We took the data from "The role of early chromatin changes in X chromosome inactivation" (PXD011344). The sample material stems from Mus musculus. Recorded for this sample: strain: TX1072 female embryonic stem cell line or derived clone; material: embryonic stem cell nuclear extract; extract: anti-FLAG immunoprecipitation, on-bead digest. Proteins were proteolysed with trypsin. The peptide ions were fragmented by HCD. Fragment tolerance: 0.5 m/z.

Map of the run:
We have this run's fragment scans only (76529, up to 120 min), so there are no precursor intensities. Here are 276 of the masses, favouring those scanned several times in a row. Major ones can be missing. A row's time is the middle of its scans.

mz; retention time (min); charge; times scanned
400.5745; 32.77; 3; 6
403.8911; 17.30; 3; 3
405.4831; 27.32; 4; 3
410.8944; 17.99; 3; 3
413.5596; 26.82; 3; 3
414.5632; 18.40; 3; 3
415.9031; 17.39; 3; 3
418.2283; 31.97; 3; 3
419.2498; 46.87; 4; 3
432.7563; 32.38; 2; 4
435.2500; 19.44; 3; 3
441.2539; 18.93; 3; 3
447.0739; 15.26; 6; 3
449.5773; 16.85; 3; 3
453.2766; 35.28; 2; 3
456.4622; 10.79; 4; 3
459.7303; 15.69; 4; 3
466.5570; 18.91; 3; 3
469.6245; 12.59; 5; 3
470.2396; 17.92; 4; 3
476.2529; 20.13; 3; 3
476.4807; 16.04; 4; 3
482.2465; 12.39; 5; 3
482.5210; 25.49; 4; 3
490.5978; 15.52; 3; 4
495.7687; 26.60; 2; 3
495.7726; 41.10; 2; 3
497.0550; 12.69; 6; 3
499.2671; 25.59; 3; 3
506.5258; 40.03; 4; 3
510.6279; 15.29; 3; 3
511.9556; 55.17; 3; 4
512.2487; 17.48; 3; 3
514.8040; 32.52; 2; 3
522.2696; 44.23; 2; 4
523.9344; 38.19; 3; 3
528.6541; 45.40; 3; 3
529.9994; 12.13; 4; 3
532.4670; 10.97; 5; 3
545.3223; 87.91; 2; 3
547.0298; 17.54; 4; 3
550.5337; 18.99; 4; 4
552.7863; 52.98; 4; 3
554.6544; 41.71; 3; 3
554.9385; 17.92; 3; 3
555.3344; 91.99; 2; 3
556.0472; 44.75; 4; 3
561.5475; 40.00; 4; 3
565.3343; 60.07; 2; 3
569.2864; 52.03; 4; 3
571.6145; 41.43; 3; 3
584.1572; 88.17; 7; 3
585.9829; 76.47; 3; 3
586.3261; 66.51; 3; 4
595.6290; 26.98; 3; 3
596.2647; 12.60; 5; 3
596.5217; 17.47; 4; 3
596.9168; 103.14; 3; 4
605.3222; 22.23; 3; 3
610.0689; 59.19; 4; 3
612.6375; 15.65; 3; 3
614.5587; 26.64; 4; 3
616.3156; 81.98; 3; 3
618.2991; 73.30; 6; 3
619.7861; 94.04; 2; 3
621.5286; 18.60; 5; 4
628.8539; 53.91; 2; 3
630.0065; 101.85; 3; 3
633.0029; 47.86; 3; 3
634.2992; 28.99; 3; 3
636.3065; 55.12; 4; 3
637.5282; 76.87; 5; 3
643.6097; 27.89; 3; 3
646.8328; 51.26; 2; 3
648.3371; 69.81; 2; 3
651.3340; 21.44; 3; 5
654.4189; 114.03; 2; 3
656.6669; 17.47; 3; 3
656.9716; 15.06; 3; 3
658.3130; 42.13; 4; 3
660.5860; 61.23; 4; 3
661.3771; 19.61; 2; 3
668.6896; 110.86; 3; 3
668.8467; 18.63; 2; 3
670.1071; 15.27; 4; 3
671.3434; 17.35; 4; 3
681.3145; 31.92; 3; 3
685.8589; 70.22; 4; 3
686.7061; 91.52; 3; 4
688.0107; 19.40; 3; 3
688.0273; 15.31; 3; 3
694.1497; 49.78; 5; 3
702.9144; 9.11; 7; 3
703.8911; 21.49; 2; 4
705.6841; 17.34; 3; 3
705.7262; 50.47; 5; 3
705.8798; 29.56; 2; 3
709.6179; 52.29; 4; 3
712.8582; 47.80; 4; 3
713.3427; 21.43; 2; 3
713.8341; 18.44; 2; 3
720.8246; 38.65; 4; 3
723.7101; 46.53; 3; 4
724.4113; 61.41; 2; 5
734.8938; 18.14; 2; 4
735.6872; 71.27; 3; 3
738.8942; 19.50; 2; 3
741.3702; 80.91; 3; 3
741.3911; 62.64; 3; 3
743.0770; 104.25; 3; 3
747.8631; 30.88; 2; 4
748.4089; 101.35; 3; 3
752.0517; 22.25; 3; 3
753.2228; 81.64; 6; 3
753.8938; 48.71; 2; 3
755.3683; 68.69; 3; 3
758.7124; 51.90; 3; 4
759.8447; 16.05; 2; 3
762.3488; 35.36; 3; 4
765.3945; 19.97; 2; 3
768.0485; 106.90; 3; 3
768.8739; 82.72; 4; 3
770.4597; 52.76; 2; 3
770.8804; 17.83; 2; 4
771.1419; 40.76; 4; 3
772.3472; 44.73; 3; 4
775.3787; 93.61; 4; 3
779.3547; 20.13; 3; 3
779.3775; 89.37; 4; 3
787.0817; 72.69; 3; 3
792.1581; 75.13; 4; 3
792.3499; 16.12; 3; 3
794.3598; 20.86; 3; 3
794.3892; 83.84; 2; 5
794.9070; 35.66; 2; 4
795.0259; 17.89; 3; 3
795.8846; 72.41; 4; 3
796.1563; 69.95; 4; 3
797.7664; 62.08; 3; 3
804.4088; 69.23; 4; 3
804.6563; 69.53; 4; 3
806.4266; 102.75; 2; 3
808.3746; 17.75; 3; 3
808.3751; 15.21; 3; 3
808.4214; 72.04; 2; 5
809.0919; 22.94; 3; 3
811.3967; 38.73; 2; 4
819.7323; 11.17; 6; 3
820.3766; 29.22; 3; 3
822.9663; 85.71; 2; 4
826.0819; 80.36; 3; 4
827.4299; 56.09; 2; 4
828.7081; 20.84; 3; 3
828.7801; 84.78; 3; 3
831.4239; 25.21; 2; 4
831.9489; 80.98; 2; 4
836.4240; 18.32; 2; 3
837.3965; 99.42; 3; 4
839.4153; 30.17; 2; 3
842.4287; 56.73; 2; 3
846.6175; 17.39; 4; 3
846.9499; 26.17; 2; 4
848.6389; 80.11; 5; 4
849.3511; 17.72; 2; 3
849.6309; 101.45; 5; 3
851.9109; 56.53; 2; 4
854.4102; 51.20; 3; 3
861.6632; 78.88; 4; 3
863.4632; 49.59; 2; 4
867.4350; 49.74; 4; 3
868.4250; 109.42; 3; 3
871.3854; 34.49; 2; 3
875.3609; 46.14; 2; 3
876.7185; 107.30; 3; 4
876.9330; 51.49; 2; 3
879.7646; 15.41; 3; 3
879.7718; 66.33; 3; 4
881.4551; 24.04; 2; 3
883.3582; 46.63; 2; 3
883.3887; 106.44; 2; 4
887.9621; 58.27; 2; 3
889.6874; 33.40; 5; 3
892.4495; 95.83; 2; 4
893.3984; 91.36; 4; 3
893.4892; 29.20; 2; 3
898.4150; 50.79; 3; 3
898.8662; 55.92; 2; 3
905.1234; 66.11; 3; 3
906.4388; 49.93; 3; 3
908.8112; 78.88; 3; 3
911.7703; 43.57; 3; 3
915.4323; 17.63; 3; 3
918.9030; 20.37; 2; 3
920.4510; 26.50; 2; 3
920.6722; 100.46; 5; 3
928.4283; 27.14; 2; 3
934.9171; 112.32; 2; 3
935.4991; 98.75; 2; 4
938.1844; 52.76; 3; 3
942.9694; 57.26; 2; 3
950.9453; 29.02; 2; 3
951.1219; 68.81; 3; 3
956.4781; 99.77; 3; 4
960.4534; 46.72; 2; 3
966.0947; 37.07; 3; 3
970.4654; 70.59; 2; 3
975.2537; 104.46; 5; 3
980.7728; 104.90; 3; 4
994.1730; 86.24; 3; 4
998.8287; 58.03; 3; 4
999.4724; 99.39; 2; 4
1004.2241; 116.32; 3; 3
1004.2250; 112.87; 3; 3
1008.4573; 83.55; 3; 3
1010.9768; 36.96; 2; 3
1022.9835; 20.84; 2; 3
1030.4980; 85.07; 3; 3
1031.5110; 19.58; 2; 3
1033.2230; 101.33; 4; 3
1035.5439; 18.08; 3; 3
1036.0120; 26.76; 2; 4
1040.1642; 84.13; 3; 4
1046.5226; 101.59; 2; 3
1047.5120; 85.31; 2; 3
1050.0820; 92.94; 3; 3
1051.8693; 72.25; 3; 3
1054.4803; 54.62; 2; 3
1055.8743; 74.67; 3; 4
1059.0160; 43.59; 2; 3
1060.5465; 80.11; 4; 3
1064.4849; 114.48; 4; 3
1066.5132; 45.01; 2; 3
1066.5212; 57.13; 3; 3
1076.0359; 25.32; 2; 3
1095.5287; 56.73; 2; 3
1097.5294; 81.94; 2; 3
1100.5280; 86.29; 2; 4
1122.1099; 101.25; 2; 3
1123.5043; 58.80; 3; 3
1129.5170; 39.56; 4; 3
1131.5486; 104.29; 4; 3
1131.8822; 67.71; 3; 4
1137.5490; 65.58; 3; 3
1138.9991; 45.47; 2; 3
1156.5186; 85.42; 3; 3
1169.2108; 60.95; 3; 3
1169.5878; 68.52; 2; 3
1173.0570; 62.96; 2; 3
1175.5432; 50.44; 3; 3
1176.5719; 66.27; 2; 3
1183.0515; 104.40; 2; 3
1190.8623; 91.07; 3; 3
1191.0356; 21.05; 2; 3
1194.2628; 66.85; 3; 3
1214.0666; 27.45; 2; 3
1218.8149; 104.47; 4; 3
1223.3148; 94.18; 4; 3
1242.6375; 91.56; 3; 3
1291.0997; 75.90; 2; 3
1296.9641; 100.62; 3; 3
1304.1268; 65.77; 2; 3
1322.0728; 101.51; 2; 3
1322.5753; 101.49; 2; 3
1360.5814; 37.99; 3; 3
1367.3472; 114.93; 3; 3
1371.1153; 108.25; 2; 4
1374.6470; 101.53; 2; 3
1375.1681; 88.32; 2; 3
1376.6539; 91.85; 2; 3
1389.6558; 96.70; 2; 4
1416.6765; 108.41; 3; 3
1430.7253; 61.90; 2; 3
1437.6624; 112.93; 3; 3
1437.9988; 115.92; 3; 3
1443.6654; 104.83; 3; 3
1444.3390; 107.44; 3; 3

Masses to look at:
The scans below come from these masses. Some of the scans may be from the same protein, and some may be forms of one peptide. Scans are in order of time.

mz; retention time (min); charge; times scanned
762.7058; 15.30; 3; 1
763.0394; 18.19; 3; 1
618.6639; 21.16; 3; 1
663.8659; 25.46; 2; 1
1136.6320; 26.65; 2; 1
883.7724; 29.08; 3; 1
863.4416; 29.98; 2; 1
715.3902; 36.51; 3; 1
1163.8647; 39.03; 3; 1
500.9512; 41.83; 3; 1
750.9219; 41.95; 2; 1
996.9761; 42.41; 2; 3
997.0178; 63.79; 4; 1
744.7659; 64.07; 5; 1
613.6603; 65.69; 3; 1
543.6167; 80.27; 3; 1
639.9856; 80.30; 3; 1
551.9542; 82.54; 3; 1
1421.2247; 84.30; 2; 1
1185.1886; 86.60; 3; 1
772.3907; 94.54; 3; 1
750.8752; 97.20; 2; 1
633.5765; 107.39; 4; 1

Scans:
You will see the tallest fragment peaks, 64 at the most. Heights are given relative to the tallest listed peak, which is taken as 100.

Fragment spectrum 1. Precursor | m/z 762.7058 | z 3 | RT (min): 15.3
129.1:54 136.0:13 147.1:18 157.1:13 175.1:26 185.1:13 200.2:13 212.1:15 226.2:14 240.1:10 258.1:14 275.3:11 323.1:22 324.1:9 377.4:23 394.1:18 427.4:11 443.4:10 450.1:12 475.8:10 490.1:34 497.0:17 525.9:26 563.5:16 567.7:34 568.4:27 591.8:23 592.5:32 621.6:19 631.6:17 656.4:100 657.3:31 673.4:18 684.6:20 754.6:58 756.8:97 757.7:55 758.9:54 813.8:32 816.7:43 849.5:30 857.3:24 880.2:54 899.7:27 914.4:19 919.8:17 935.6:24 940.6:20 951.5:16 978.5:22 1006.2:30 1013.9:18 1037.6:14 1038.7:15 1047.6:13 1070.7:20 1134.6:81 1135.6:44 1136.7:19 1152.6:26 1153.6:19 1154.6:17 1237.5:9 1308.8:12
Fragment assignments:
- 147.1: y1
- 592.5: y6
- 849.5: y9
- 475.8: y10^2+
- 1037.6: y11
- 1134.6: y12
- 1237.5: y13
- 1308.8: y14
- 656.4: b7
- 377.4: b8^2+
- 978.5: b10
- 490.1: b10^2+
- 1152.6: b12
- 754.6: b16^2+
- 129.1: y1-H2O
- 1070.7: b23^2+ or y23-H2O^2+
- 756.8: parent-H2O^3+
- 657.3: b7 isotope
- 1135.6: y12 isotope
- 1153.6: b12 isotope
What it could be:
- KGEQGGVPPQACPSTAGETTSGVK | secure, 99%

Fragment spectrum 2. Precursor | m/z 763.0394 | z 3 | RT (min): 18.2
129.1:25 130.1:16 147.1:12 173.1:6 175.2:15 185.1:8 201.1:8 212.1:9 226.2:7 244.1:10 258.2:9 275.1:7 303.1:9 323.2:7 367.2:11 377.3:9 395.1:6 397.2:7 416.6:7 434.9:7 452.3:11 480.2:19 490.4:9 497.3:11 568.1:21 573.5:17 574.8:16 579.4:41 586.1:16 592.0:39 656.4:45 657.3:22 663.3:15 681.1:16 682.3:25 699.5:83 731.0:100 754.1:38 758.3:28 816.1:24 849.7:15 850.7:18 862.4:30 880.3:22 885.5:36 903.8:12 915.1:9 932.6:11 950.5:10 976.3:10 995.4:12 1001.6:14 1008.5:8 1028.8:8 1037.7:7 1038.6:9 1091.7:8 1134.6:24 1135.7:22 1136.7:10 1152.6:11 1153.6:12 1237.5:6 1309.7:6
Fragment assignments:
- 147.1: y1
- 303.1: y3
- 849.7: y9
- 950.5: y10
- 1037.7: y11
- 1134.6: y12
- 1237.5: y13
- 816.1: y17^2+
- 656.4: b7
- 377.3: b8^2+
- 1152.6: b12
- 129.1: y1-H2O
- 568.1: y12^2+ or b12-H2O^2+
- 657.3: b7 isotope
- 1135.7: y12 isotope
What it could be:
- KGEQGGVPPQACPSTAGETTSGVK selected as M+1 | probable, 85%

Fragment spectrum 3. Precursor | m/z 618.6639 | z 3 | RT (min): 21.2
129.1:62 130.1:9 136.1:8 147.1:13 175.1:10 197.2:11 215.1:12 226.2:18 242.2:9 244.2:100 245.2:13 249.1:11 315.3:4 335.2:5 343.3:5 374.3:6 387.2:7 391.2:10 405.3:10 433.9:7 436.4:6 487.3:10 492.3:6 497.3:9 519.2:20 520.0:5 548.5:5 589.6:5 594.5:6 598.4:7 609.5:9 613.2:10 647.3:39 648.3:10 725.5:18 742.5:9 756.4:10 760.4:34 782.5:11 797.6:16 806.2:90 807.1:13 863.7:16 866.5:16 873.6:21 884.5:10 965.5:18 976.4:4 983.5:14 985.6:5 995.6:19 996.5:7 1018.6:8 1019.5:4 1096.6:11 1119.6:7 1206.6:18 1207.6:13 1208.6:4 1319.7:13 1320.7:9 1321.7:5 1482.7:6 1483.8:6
Fragment assignments:
- 147.1: y1
- 244.2: y2
- 436.4: y7^2+
- 985.6: y8
- 725.5: y12^2+
- 863.7: y14^2+
- 405.3: b3
- 756.4: b6
- 983.5: b8
- 806.2: b13^2+
- 129.1: y1-H2O
- 226.2: y2-H2O
- 497.3: y4-H2O
- 965.5: b8-H2O
- 136.1: Imm-Y
What it could be:
- KYISTYINVQERDPK | secure, 98%

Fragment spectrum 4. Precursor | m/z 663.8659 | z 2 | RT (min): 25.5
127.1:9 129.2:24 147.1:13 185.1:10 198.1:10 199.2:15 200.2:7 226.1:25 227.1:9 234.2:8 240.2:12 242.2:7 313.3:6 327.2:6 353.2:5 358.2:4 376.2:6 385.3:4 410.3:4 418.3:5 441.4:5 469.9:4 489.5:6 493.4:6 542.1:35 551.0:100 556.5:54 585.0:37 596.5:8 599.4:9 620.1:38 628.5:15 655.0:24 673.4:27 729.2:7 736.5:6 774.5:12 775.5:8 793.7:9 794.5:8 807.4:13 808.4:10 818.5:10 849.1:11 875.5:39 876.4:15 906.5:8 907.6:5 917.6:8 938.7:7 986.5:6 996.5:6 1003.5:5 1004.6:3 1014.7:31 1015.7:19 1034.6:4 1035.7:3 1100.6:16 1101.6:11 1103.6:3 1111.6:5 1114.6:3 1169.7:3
Fragment assignments:
- 147.1: y1
- 234.2: y2
- 673.4: y6
- 774.5: y7
- 875.5: y8
- 1003.5: y9
- 1100.6: y10
- 551.0: y10^2+
- 129.2: y1-H2O
- 986.5: y9-NH3
- 199.2: a2
- 655.0: parent-H2O^2+
- 876.4: y8 isotope
- 1004.6: y9 isotope
- 1101.6: y10 isotope
What it could be:
- LLPQTTPENVSK | probable, 95%

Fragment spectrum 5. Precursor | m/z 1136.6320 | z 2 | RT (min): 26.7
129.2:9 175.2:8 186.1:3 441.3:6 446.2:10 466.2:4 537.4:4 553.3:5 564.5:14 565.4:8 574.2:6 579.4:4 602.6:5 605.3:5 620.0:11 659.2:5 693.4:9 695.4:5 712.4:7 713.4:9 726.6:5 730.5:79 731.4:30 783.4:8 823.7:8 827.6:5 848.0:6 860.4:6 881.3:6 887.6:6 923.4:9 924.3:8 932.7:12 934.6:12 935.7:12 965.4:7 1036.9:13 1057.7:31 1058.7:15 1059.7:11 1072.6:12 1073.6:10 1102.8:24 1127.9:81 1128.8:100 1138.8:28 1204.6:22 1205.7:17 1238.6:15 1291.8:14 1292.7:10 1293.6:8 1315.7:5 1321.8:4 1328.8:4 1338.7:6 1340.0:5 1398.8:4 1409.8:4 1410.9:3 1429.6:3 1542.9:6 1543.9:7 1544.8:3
Fragment assignments:
- 175.2: y1
- 446.2: y4
- 602.6: y5
- 730.5: y6
- 1057.7: y9
- 1128.8: y10
- 1338.7: y12
- 1072.6: y20^2+
- 564.5: b6
- 693.4: b7
- 934.6: b9
- 1328.8: b13
- 1542.9: b15
- 712.4: y6-H2O
- 713.4: y6-NH3
- 1321.8: y12-NH3
- 1409.8: b14-H2O
- 1127.9: parent-H2O^2+
- 731.4: y6 isotope
- 1058.7: y9 isotope
What it could be:
- KVAAGHELQPLAIVDQRPSSR | secure, 99%

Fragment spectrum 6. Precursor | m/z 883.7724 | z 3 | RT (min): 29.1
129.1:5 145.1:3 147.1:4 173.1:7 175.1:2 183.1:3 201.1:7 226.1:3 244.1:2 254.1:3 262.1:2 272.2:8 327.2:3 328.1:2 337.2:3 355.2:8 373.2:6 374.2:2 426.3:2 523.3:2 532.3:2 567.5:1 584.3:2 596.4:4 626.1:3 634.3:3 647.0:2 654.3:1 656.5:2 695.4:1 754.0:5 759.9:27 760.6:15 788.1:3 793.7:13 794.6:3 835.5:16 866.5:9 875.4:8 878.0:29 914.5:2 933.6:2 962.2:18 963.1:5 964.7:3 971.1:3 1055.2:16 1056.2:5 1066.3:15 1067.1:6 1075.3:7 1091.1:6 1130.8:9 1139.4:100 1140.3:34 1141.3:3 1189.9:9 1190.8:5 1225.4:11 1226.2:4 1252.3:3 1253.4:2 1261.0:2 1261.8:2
Fragment assignments:
- 147.1: y1
- 262.1: y2
- 532.3: y6
- 914.5: y9
- 933.6: y18^2+
- 962.2: y19^2+
- 1055.2: y20^2+
- 1139.4: y22^2+
- 1189.9: y23^2+
- 793.7: y23^3+
- 1225.4: y24^2+
- 201.1: b2
- 272.2: b3
- 373.2: b4
- 129.1: y1-H2O
- 183.1: b2-H2O
- 254.1: b3-H2O
- 355.2: b4-H2O
- 173.1: a2
- 878.0: parent-H2O^3+
- 374.2: b4 isotope
What it could be:
- EAATPAWGLEQRPGAAERPEAGAADK | probable, 90%

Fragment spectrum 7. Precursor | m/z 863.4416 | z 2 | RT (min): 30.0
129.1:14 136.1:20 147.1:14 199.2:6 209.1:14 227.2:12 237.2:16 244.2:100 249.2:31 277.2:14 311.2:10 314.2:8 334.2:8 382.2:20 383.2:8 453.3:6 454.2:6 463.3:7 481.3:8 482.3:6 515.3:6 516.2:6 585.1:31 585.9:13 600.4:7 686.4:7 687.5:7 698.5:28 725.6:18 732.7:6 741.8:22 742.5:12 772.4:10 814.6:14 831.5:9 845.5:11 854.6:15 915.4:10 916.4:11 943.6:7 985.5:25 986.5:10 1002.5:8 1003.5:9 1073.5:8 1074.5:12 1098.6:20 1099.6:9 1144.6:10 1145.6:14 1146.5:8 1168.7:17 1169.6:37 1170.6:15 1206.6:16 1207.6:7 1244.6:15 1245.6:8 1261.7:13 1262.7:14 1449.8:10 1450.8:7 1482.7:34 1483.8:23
Against scan 3, this peptide measures about 128.10 Da lighter. The peaks in common include scan 3's y1, y2, y8 and y12^2+. Moved by the same mass: scan 3's b3 to 277.2 (b2 here).
Fragment assignments:
- 147.1: y1
- 244.2: y2
- 515.3: y4
- 772.4: y6
- 985.5: y8
- 1098.6: y9
- 1261.7: y10
- 1449.8: y12
- 725.6: y12^2+
- 277.2: b2
- 1482.7: b12
- 129.1: y1-H2O
- 227.2: y2-NH3
- 1244.6: y10-NH3
- 249.2: a2
- 600.4: a5
- 854.6: parent-H2O^2+
- 986.5: y8 isotope
- 1099.6: y9 isotope
- 1245.6: y10-NH3 isotope
- 1450.8: y12 isotope
- 1483.8: b12 isotope
What it could be:
- YISTYINVQERDPK | secure, 99%

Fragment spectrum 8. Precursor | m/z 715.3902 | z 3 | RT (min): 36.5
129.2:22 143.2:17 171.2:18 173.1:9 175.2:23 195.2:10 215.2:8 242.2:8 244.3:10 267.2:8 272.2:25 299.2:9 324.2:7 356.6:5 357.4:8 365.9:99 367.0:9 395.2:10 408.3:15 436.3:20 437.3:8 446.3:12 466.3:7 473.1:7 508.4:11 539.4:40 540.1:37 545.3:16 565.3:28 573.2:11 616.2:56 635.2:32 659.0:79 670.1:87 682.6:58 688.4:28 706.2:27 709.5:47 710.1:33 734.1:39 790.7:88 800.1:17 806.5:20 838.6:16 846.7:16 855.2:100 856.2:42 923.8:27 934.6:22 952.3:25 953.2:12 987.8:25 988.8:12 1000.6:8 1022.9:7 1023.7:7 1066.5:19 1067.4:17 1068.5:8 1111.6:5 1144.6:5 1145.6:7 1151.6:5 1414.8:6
Against scan 5, this peptide measures about 128.10 Da lighter. Shared peaks include scan 5's y1 and y4. Shifted by that mass: scan 5's b6 to 436.3 (b5 here), b7 to 565.3 (b6 here), b9 to 806.5 (b8 here), b15 to 1414.8 (b14 here).
Fragment assignments:
- 175.2: y1
- 446.3: y4
- 365.9: y6^2+
- 473.1: y8^2+
- 670.1: y12^2+
- 734.1: y13^2+
- 790.7: y14^2+
- 855.2: y15^2+
- 923.8: y16^2+
- 616.2: y16^3+
- 952.3: y17^2+
- 635.2: y17^3+
- 987.8: y18^2+
- 659.0: y18^3+
- 1022.9: y19^2+
- 682.6: y19^3+
- 171.2: b2
- 242.2: b3
- 299.2: b4
- 436.3: b5
- 565.3: b6
- 806.5: b8
- 1414.8: b14
- 244.3: y2-H2O
- 1111.6: y10-NH3
- 143.2: a2
- 408.3: a5
- 709.5: parent-H2O^3+
- 437.3: b5 isotope
What it could be:
- VAAGHELQPLAIVDQRPSSR | secure, 99%

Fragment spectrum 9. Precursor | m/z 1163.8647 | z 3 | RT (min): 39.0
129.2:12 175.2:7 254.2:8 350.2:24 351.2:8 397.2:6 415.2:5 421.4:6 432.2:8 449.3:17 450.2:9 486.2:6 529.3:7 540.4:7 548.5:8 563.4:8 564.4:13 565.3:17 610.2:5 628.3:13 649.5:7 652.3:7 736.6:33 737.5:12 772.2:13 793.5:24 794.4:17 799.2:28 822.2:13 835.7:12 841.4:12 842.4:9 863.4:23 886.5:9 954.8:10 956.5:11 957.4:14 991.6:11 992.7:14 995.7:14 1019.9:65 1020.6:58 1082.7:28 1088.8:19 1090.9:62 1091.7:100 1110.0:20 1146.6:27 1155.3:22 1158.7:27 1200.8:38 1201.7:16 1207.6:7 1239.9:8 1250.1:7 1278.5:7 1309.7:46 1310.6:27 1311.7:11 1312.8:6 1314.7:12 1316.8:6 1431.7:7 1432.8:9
Fragment assignments:
- 564.4: y5
- 863.4: y8
- 995.7: y18^2+
- 1200.8: y22^2+
- 1431.7: y26^2+
- 954.8: y26^3+
- 1020.6: y28^3+
- 432.2: b4
- 529.3: b5
- 628.3: b6
- 992.7: b18^2+
- 1090.9: b30^3+
- 1309.7: y24-H2O^2+
- 415.2: b4-NH3
- 610.2: b6-H2O
- 991.6: y9 or b9
What it could be:
- NDSDPVPEHVPAELPEEKTESPTQPSDTDKNS | probable, 90%

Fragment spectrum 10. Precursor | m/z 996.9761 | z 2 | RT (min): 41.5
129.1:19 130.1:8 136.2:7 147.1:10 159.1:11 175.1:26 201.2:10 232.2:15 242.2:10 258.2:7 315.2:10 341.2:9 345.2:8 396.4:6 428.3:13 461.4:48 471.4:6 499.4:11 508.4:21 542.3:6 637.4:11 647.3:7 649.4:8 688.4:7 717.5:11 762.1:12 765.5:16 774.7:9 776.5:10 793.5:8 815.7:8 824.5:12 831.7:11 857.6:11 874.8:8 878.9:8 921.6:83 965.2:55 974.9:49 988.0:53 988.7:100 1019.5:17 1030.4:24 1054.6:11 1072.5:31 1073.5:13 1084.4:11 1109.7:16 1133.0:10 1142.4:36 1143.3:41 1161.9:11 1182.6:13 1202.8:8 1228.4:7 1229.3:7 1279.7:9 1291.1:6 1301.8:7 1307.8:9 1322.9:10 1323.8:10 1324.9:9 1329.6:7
Fragment assignments:
- 175.1: y1
- 232.2: y2
- 345.2: y3
- 508.4: y4
- 637.4: y5
- 793.5: y6
- 921.6: y7
- 717.5: y11^2+
- 774.7: y12^2+
- 874.8: y14^2+
- 159.1: b2
- 647.3: b7
- 1072.5: b10
- 1019.5: y8-NH3
- 1329.6: y10-NH3
- 765.5: y12-H2O^2+
- 315.2: b4-H2O
- 428.3: b5-H2O
- 542.3: b6-H2O
- 1054.6: b10-H2O
- 776.5: b8-H2O or y6-NH3
- 1182.6: b11-H2O or y9-NH3
- 988.0: parent-H2O^2+
- 136.2: Imm-Y
- 1073.5: b10 isotope
What it could be:
- TGSSLNSFYDQREYIGR | secure, 99%

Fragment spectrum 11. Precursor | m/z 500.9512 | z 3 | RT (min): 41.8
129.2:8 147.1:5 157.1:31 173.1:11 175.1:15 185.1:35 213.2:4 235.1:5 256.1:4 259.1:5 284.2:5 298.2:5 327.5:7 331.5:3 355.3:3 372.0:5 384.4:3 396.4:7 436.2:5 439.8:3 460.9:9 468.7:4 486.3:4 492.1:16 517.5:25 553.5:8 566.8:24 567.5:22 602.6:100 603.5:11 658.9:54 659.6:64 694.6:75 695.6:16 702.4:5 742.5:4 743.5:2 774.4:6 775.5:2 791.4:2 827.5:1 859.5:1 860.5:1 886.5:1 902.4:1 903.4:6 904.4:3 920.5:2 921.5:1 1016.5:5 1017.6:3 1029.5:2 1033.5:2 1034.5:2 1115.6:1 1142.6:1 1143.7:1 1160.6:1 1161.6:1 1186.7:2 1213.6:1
Fragment assignments:
- 175.1: y1
- 791.4: y6
- 396.4: y6^2+
- 920.5: y7
- 460.9: y7^2+
- 1033.5: y8
- 517.5: y8^2+
- 566.8: y9^2+
- 602.6: y10^2+
- 658.9: y11^2+
- 439.8: y11^3+
- 694.6: y12^2+
- 185.1: b2
- 298.2: b3
- 774.4: y6-NH3
- 903.4: y7-NH3
- 1016.5: y8-NH3
- 157.1: a2 or y1-H2O
- 775.5: y6-NH3 isotope
- 904.4: y7-NH3 isotope
- 921.5: y7 isotope
- 1017.6: y8-NH3 isotope
- 1034.5: y8 isotope
What it could be:
- IAIAVLEETTRER | secure, 99%

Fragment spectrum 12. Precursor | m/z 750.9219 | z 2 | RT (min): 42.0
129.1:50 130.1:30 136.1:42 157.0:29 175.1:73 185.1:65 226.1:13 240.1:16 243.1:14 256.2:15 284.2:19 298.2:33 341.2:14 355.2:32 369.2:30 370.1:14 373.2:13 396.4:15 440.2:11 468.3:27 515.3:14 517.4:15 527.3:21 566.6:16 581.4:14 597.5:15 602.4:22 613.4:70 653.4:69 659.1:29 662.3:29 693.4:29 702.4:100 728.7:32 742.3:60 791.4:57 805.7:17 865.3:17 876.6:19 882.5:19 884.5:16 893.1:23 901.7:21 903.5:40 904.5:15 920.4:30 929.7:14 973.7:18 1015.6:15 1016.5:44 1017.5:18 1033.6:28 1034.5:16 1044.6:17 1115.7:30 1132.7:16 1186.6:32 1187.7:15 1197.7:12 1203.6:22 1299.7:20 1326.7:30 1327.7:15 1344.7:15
Same neutral mass as scan 11, at another charge and at about the same time. The peaks in common include scan 11's y1, y6, y6^2+, y7, y8, y8^2+, y10^2+ and y11^2+.
Fragment assignments:
- 175.1: y1
- 662.3: y5
- 791.4: y6
- 396.4: y6^2+
- 920.4: y7
- 1033.6: y8
- 517.4: y8^2+
- 1132.7: y9
- 1203.6: y10
- 602.4: y10^2+
- 659.1: y11^2+
- 185.1: b2
- 298.2: b3
- 369.2: b4
- 468.3: b5
- 581.4: b6
- 1197.7: b11
- 1326.7: b12
- 1016.5: y8-NH3
- 1186.6: y10-NH3
- 1299.7: y11-NH3
- 341.2: a4
- 157.0: a2 or y1-H2O
- 742.3: parent-H2O^2+
- 1017.5: y8-NH3 isotope
- 1034.5: y8 isotope
- 1187.7: y10-NH3 isotope
- 1327.7: b12 isotope
What it could be:
- IAIAVLEETTRER | secure, 99%

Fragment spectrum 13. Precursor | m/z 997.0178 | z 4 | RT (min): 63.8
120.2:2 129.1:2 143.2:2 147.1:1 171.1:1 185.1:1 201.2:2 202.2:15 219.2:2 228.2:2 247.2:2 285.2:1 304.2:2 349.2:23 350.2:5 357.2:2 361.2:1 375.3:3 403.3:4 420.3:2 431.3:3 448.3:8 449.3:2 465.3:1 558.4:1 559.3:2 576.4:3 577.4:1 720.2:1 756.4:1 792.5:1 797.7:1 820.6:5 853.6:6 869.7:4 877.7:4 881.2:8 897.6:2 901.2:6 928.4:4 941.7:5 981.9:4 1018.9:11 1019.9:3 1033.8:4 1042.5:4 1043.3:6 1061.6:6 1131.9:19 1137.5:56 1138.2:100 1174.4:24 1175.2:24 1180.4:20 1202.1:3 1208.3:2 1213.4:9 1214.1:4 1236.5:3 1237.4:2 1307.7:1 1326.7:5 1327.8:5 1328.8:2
Fragment assignments:
- 1326.7: y11
- 897.6: y15^2+
- 981.9: y17^2+
- 1236.5: y22^2+
- 1018.9: y27^3+
- 1137.5: y30^3+
- 1180.4: y31^3+
- 1213.4: y32^3+
- 202.2: b2
- 349.2: b3
- 448.3: b4
- 576.4: b5
- 129.1: y1-H2O
- 431.3: b4-NH3
- 420.3: a4
- 1174.4: y31-H2O^3+ or y31-NH3^3+
- 120.2: Imm-F
- 350.2: b3 isotope
- 449.3: b4 isotope
- 577.4: b5 isotope
- 1327.8: y11 isotope
What it could be:
- SNFVQPMQGEVIR[Dimethyl]PPLTTPAHTTQPTPFKFNSNFK | outside chance, 25%

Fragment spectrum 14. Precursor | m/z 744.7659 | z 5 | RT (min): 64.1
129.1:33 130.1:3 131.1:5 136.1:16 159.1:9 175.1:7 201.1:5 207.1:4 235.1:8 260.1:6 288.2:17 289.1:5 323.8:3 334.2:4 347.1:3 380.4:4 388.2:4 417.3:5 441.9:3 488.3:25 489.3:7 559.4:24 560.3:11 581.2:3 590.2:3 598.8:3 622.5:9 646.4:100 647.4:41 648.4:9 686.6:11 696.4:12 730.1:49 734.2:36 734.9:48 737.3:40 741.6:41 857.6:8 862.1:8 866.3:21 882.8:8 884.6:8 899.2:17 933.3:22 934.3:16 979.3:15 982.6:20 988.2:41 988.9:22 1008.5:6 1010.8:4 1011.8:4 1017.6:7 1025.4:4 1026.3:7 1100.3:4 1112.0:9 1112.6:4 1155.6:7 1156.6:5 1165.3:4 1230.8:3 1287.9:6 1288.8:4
Fragment assignments: no ion series assigned
What it could be: unknown

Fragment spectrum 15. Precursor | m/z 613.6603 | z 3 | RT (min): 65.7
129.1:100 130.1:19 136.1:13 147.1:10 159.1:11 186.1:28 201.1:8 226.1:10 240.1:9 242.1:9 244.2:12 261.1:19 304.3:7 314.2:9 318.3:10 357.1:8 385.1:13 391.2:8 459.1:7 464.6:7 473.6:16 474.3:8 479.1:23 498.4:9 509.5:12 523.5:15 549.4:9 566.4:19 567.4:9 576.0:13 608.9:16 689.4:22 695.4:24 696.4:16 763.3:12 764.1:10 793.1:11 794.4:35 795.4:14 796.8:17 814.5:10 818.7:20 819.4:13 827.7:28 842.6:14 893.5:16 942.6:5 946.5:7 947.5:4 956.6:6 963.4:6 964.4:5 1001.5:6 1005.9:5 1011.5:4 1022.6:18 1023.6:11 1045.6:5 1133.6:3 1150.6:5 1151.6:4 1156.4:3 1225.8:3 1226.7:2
Fragment assignments:
- 147.1: y1
- 261.1: y2
- 240.1: y4^2+
- 566.4: y5
- 695.4: y6
- 794.4: y7
- 893.5: y8
- 1022.6: y9
- 1150.6: y10
- 576.0: y10^2+
- 763.3: y13^2+
- 509.5: y13^3+
- 827.7: y14^2+
- 186.1: b2
- 314.2: b3
- 689.4: b6
- 946.5: b8
- 1045.6: b9
- 523.5: b9^2+
- 129.1: y1-H2O
- 244.2: y2-NH3
- 1133.6: y10-NH3
- 818.7: y14-H2O^2+
- 567.4: y5 isotope
- 795.4: y7 isotope
- 947.5: b8 isotope
- 1023.6: y9 isotope
- 1151.6: y10 isotope
What it could be:
- GKQDFLKEVVESFANK | secure, 99%

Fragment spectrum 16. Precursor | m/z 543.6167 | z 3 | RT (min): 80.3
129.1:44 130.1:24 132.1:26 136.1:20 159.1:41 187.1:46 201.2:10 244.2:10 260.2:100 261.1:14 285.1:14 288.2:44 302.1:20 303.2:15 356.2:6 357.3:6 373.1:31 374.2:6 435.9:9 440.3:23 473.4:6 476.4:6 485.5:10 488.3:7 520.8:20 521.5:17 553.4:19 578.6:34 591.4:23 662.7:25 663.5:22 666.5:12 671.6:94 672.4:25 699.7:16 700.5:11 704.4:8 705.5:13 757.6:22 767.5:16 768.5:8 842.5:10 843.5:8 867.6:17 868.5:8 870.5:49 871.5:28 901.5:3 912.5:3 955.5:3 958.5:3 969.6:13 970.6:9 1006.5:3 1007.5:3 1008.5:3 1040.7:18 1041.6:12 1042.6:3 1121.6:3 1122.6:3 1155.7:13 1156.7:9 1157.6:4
Fragment assignments:
- 440.3: y3
- 553.4: y4
- 666.5: y5
- 767.5: y6
- 870.5: y7
- 435.9: y7^2+
- 969.6: y8
- 485.5: y8^2+
- 1040.7: y9
- 520.8: y9^2+
- 1155.7: y10
- 578.6: y10^2+
- 671.6: y11^2+
- 288.2: b2
- 129.1: y1-H2O
- 476.4: y8-H2O^2+
- 473.4: b8-H2O^2+
- 260.2: a2
- 159.1: Imm-W
- 768.5: y6 isotope
- 871.5: y7 isotope
- 970.6: y8 isotope
- 1041.6: y9 isotope
- 1156.7: y10 isotope
What it could be:
- TWWDAVCTLIHRK | secure, 99%

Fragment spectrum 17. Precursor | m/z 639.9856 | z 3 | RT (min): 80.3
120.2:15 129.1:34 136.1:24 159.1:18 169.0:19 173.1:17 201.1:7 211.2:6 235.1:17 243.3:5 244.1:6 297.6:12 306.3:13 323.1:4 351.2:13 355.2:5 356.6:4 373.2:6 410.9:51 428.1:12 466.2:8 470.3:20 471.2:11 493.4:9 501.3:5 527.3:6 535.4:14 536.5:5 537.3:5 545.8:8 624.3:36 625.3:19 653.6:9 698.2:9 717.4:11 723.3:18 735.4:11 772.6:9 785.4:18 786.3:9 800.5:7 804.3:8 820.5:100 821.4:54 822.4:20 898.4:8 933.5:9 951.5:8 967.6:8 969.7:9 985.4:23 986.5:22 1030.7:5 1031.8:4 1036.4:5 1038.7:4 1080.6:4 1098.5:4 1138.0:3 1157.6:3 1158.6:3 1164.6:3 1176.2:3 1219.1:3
Fragment assignments:
- 351.2: y3
- 466.2: y4
- 537.3: y5
- 624.3: y6
- 723.3: y7
- 820.5: y8
- 410.9: y8^2+
- 933.5: y9
- 1036.4: y10
- 201.1: b2
- 501.3: b5
- 735.4: b7
- 985.4: b9
- 493.4: b9^2+
- 1098.5: b10
- 129.1: y1-H2O
- 717.4: b7-H2O
- 1080.6: b10-H2O
- 173.1: a2
- 120.2: Imm-F
- 625.3: y6 isotope
- 821.4: y8 isotope
What it could be:
- SIKDGFSFCIPVSADGFK | secure, 99%

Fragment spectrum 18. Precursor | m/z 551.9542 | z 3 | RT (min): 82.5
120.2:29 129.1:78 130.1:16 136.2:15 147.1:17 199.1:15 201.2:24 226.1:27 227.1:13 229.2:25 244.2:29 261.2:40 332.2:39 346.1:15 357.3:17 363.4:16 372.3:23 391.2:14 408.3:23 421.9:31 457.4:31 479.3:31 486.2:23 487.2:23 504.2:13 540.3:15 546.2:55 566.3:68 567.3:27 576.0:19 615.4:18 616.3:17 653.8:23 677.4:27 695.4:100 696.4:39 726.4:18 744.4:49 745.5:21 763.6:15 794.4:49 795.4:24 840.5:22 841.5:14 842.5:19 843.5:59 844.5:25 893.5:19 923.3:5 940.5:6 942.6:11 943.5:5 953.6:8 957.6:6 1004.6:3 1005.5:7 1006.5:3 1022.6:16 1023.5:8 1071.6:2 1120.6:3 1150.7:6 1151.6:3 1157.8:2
Relative to scan 15, this peptide measures about 185.12 Da lighter. Recurring here: scan 15's y5, y6, y7, y8, y9, y10, y10^2+ and y13^2+. Shifted by that mass: scan 15's b6 to 504.2 (b4 here).
Fragment assignments:
- 147.1: y1
- 261.2: y2
- 332.2: y3
- 479.3: y4
- 566.3: y5
- 695.4: y6
- 794.4: y7
- 893.5: y8
- 1022.6: y9
- 1150.7: y10
- 576.0: y10^2+
- 763.6: y13^2+
- 244.2: b2
- 391.2: b3
- 504.2: b4
- 129.1: y1-H2O
- 677.4: y6-H2O
- 1004.6: y9-H2O
- 1005.5: y9-NH3
- 226.1: b2-H2O
- 486.2: b4-H2O
- 615.4: b5-NH3
- 744.4: b6-NH3
- 842.5: b7-H2O
- 942.6: b8-NH3
- 1071.6: b9-NH3
- 1157.8: b10-H2O
- 421.9: y11^3+ or b7-H2O^2+
- 546.2: parent-H2O^3+
- 120.2: Imm-F
- 567.3: y5 isotope
- 696.4: y6 isotope
- 745.5: b6-NH3 isotope
- 795.4: y7 isotope
- 943.5: b8-NH3 isotope
- 1006.5: y9-NH3 isotope
- 1023.5: y9 isotope
- 1151.6: y10 isotope
What it could be:
- QDFLKEVVESFANK | secure, 99%

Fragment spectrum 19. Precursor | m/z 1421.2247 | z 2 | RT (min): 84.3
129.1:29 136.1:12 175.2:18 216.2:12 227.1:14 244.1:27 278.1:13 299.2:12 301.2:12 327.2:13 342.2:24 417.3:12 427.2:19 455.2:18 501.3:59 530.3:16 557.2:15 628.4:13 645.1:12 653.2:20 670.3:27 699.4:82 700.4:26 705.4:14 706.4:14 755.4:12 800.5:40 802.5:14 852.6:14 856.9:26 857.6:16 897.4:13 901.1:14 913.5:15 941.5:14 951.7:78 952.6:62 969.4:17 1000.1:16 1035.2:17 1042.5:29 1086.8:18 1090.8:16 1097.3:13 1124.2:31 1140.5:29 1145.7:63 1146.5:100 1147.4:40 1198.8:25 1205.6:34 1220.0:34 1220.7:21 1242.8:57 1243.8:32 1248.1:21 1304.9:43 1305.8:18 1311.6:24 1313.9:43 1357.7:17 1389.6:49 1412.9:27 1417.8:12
Fragment assignments:
- 501.3: y4
- 699.4: y6
- 800.5: y7
- 913.5: y8
- 1042.5: y9
- 1205.6: y10
- 1417.8: y12
- 1086.8: y19^2+
- 1313.9: y23^2+
- 216.2: b2
- 557.2: b5
- 670.3: b6
- 969.4: b9
- 1311.6: b12
- 129.1: y1-H2O
- 653.2: b6-NH3
- 941.5: a9
- 136.1: Imm-Y
- 700.4: y6 isotope
What it could be:
- SKPEDLPSDNDILIVYELTPTPEQK | secure, 99%

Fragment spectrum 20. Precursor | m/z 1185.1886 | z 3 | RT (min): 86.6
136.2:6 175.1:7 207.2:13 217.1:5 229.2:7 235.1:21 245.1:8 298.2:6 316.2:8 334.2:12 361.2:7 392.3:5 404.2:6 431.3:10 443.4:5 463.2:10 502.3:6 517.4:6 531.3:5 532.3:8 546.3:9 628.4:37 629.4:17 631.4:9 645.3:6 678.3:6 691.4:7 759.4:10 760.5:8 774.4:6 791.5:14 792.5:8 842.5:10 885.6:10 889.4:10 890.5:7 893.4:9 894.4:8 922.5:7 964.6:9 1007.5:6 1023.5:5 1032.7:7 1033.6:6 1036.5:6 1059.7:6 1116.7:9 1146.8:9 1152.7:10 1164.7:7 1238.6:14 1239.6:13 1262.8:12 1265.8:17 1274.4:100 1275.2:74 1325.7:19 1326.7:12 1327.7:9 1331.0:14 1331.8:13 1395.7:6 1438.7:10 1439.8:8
Fragment assignments:
- 404.2: y3
- 517.4: y4
- 691.4: y6
- 1036.5: y9
- 1164.7: y10
- 1116.7: y19^2+
- 1274.4: y22^2+
- 1331.0: y23^2+
- 235.1: b2
- 334.2: b3
- 463.2: b4
- 893.4: b8
- 217.1: b2-H2O
- 316.2: b3-H2O
- 532.3: b5-H2O
- 631.4: b6-H2O
- 207.2: a2
- 136.2: Imm-Y
What it could be:
- SFVESVDEIPFADDVEDTYDDKTEDSSLQEK selected as M+1 | favoured, 65%

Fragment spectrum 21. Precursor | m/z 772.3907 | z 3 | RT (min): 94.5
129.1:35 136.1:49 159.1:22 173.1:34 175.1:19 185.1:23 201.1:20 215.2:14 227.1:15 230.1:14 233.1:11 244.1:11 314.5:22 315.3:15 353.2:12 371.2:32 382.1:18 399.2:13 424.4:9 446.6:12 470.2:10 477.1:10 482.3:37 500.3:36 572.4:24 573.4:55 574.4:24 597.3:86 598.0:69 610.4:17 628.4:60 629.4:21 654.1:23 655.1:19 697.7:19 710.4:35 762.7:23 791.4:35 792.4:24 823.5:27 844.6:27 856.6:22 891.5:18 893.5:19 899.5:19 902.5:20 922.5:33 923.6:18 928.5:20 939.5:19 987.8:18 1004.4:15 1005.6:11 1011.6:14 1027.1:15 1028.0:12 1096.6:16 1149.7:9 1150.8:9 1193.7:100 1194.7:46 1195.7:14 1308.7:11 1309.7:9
Fragment assignments:
- 175.1: y1
- 573.4: y5
- 710.4: y6
- 823.5: y7
- 1096.6: y10
- 1193.7: y11
- 597.3: y11^2+
- 844.6: y15^2+
- 399.2: b4
- 500.3: b5
- 628.4: b6
- 791.4: b7
- 899.5: y16-H2O^2+
- 382.1: b4-NH3
- 482.3: b5-H2O
- 371.2: a4
- 610.4: b11^2+ or b6-H2O
- 654.1: y12^2+ or b12^2+
- 697.7: y13^2+ or b13^2+
- 922.5: b8 or y8
- 136.1: Imm-Y
- 574.4: y5 isotope
- 629.4: b6 isotope
- 1194.7: y11 isotope
What it could be:
- [Gln->pyro-Glu]-QSSLTQYMSIPSSVIHPAMVR | secure, 99%

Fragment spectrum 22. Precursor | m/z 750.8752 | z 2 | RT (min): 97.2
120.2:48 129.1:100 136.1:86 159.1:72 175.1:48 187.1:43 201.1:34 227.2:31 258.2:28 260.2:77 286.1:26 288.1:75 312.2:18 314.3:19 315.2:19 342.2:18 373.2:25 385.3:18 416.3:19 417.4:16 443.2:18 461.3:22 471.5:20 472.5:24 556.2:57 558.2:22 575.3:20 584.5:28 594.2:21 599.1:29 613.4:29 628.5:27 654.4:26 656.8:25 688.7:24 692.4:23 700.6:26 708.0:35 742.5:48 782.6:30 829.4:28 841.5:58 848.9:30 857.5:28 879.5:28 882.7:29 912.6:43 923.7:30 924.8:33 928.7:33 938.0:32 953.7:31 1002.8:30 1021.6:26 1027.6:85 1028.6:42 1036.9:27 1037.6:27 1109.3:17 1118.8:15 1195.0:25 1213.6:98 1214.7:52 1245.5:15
Against scan 16, this peptide measures about 128.09 Da lighter. The peaks in common include that scan's b2. Moved by the same mass: scan 16's y3 to 312.2 (y2 here), y8 to 841.5 (y7 here), y9 to 912.6 (y8 here), y10 to 1027.6 (y9 here).
Fragment assignments:
- 175.1: y1
- 312.2: y2
- 841.5: y7
- 912.6: y8
- 1027.6: y9
- 1213.6: y10
- 700.6: y11^2+
- 288.1: b2
- 260.2: a2
- 159.1: Imm-W
- 1028.6: y9 isotope
- 1214.7: y10 isotope
What it could be:
- TWWDAVCTLIHR | secure, 99%

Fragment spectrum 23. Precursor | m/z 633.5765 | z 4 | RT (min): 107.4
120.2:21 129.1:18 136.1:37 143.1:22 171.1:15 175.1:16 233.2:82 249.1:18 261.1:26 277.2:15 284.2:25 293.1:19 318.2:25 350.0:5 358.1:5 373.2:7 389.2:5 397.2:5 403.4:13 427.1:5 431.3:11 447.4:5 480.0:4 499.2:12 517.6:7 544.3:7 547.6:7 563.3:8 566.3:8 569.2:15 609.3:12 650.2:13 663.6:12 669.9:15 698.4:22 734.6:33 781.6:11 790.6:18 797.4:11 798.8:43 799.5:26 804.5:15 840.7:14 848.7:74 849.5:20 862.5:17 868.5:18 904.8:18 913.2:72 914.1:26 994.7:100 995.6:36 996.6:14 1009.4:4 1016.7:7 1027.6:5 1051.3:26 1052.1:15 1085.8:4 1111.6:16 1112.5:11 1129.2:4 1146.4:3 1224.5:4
Fragment assignments:
- 175.1: y1
- 569.2: y4
- 698.4: y5
- 350.0: y5^2+
- 797.4: y6
- 868.5: y7
- 1111.6: y9
- 1224.5: y10
- 669.9: y11^2+
- 734.6: y12^2+
- 798.8: y13^2+
- 848.7: y14^2+
- 566.3: y14^3+
- 913.2: y15^2+
- 609.3: y15^3+
- 994.7: y16^2+
- 663.6: y16^3+
- 1051.3: y17^2+
- 261.1: b2
- 318.2: b3
- 431.3: b4
- 544.3: b5
- 233.2: a2
- 120.2: Imm-F
- 136.1: Imm-Y
- 1112.5: y9 isotope
What it could be:
- FLGLLYEVEENIDKAVECYKR | secure, 99%

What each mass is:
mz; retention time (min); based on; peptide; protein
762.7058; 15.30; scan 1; KGEQGGVPPQACPSTAGETTSGVK; Eif2b4
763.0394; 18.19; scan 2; KGEQGGVPPQACPSTAGETTSGVK selected as M+1; Eif2b4
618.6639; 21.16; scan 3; KYISTYINVQERDPK; Ranbp2
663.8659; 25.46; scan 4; LLPQTTPENVSK; Mical3
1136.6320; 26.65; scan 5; KVAAGHELQPLAIVDQRPSSR; Gja1
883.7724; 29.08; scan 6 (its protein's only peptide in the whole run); EAATPAWGLEQRPGAAERPEAGAADK; Custos (rests on one peptide)
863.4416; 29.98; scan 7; YISTYINVQERDPK; Ranbp2
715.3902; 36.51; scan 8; VAAGHELQPLAIVDQRPSSR; Gja1
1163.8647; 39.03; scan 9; NDSDPVPEHVPAELPEEKTESPTQPSDTDKNS; Utp15
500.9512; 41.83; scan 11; IAIAVLEETTRER; Ranbp2
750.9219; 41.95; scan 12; IAIAVLEETTRER; Ranbp2
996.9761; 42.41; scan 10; TGSSLNSFYDQREYIGR; Ranbp2
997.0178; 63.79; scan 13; SNFVQPMQGEVIR[Dimethyl]PPLTTPAHTTQPTPFKFNSNFK (only a guess); Ranbp2, if the peptide is right
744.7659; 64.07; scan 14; not assigned; -
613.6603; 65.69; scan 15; GKQDFLKEVVESFANK; Ranbp2
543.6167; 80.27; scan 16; TWWDAVCTLIHRK; Ranbp2
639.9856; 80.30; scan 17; SIKDGFSFCIPVSADGFK; Ranbp2
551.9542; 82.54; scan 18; QDFLKEVVESFANK; Ranbp2
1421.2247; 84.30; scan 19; SKPEDLPSDNDILIVYELTPTPEQK; Ranbp2
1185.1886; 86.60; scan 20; SFVESVDEIPFADDVEDTYDDKTEDSSLQEK selected as M+1 (uncertain); Mical3, if the peptide is right
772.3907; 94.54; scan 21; [Gln->pyro-Glu]-QSSLTQYMSIPSSVIHPAMVR; Eif2b4
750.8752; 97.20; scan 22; TWWDAVCTLIHR; Ranbp2
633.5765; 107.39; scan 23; FLGLLYEVEENIDKAVECYKR; Ranbp2

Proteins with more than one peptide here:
- Scans 1, 2 and 21: 2 peptides of Translation initiation factor eIF2B subunit delta (Eif2b4, Q61749). These scans cover residues 119-142 and 190-210 of its 524 residues.
- Scans 3, 7, 10, 11, 12, 15, 16, 17, 18, 19, 22 and 23: 11 peptides of E3 SUMO-protein ligase RanBP2 (Ranbp2, Q9ERU9). These scans cover residues 47-61, 65-85, 364-379, 530-542, 585-601, 1719-1736, 2304-2316 and 2458-2482 of its 3053 residues. Scan 13 may belong here too.
- Scans 5 and 8: 2 peptides of Gap junction alpha-1 protein (Gja1, P23242). These scans cover residues 346-366 of its 382 residues.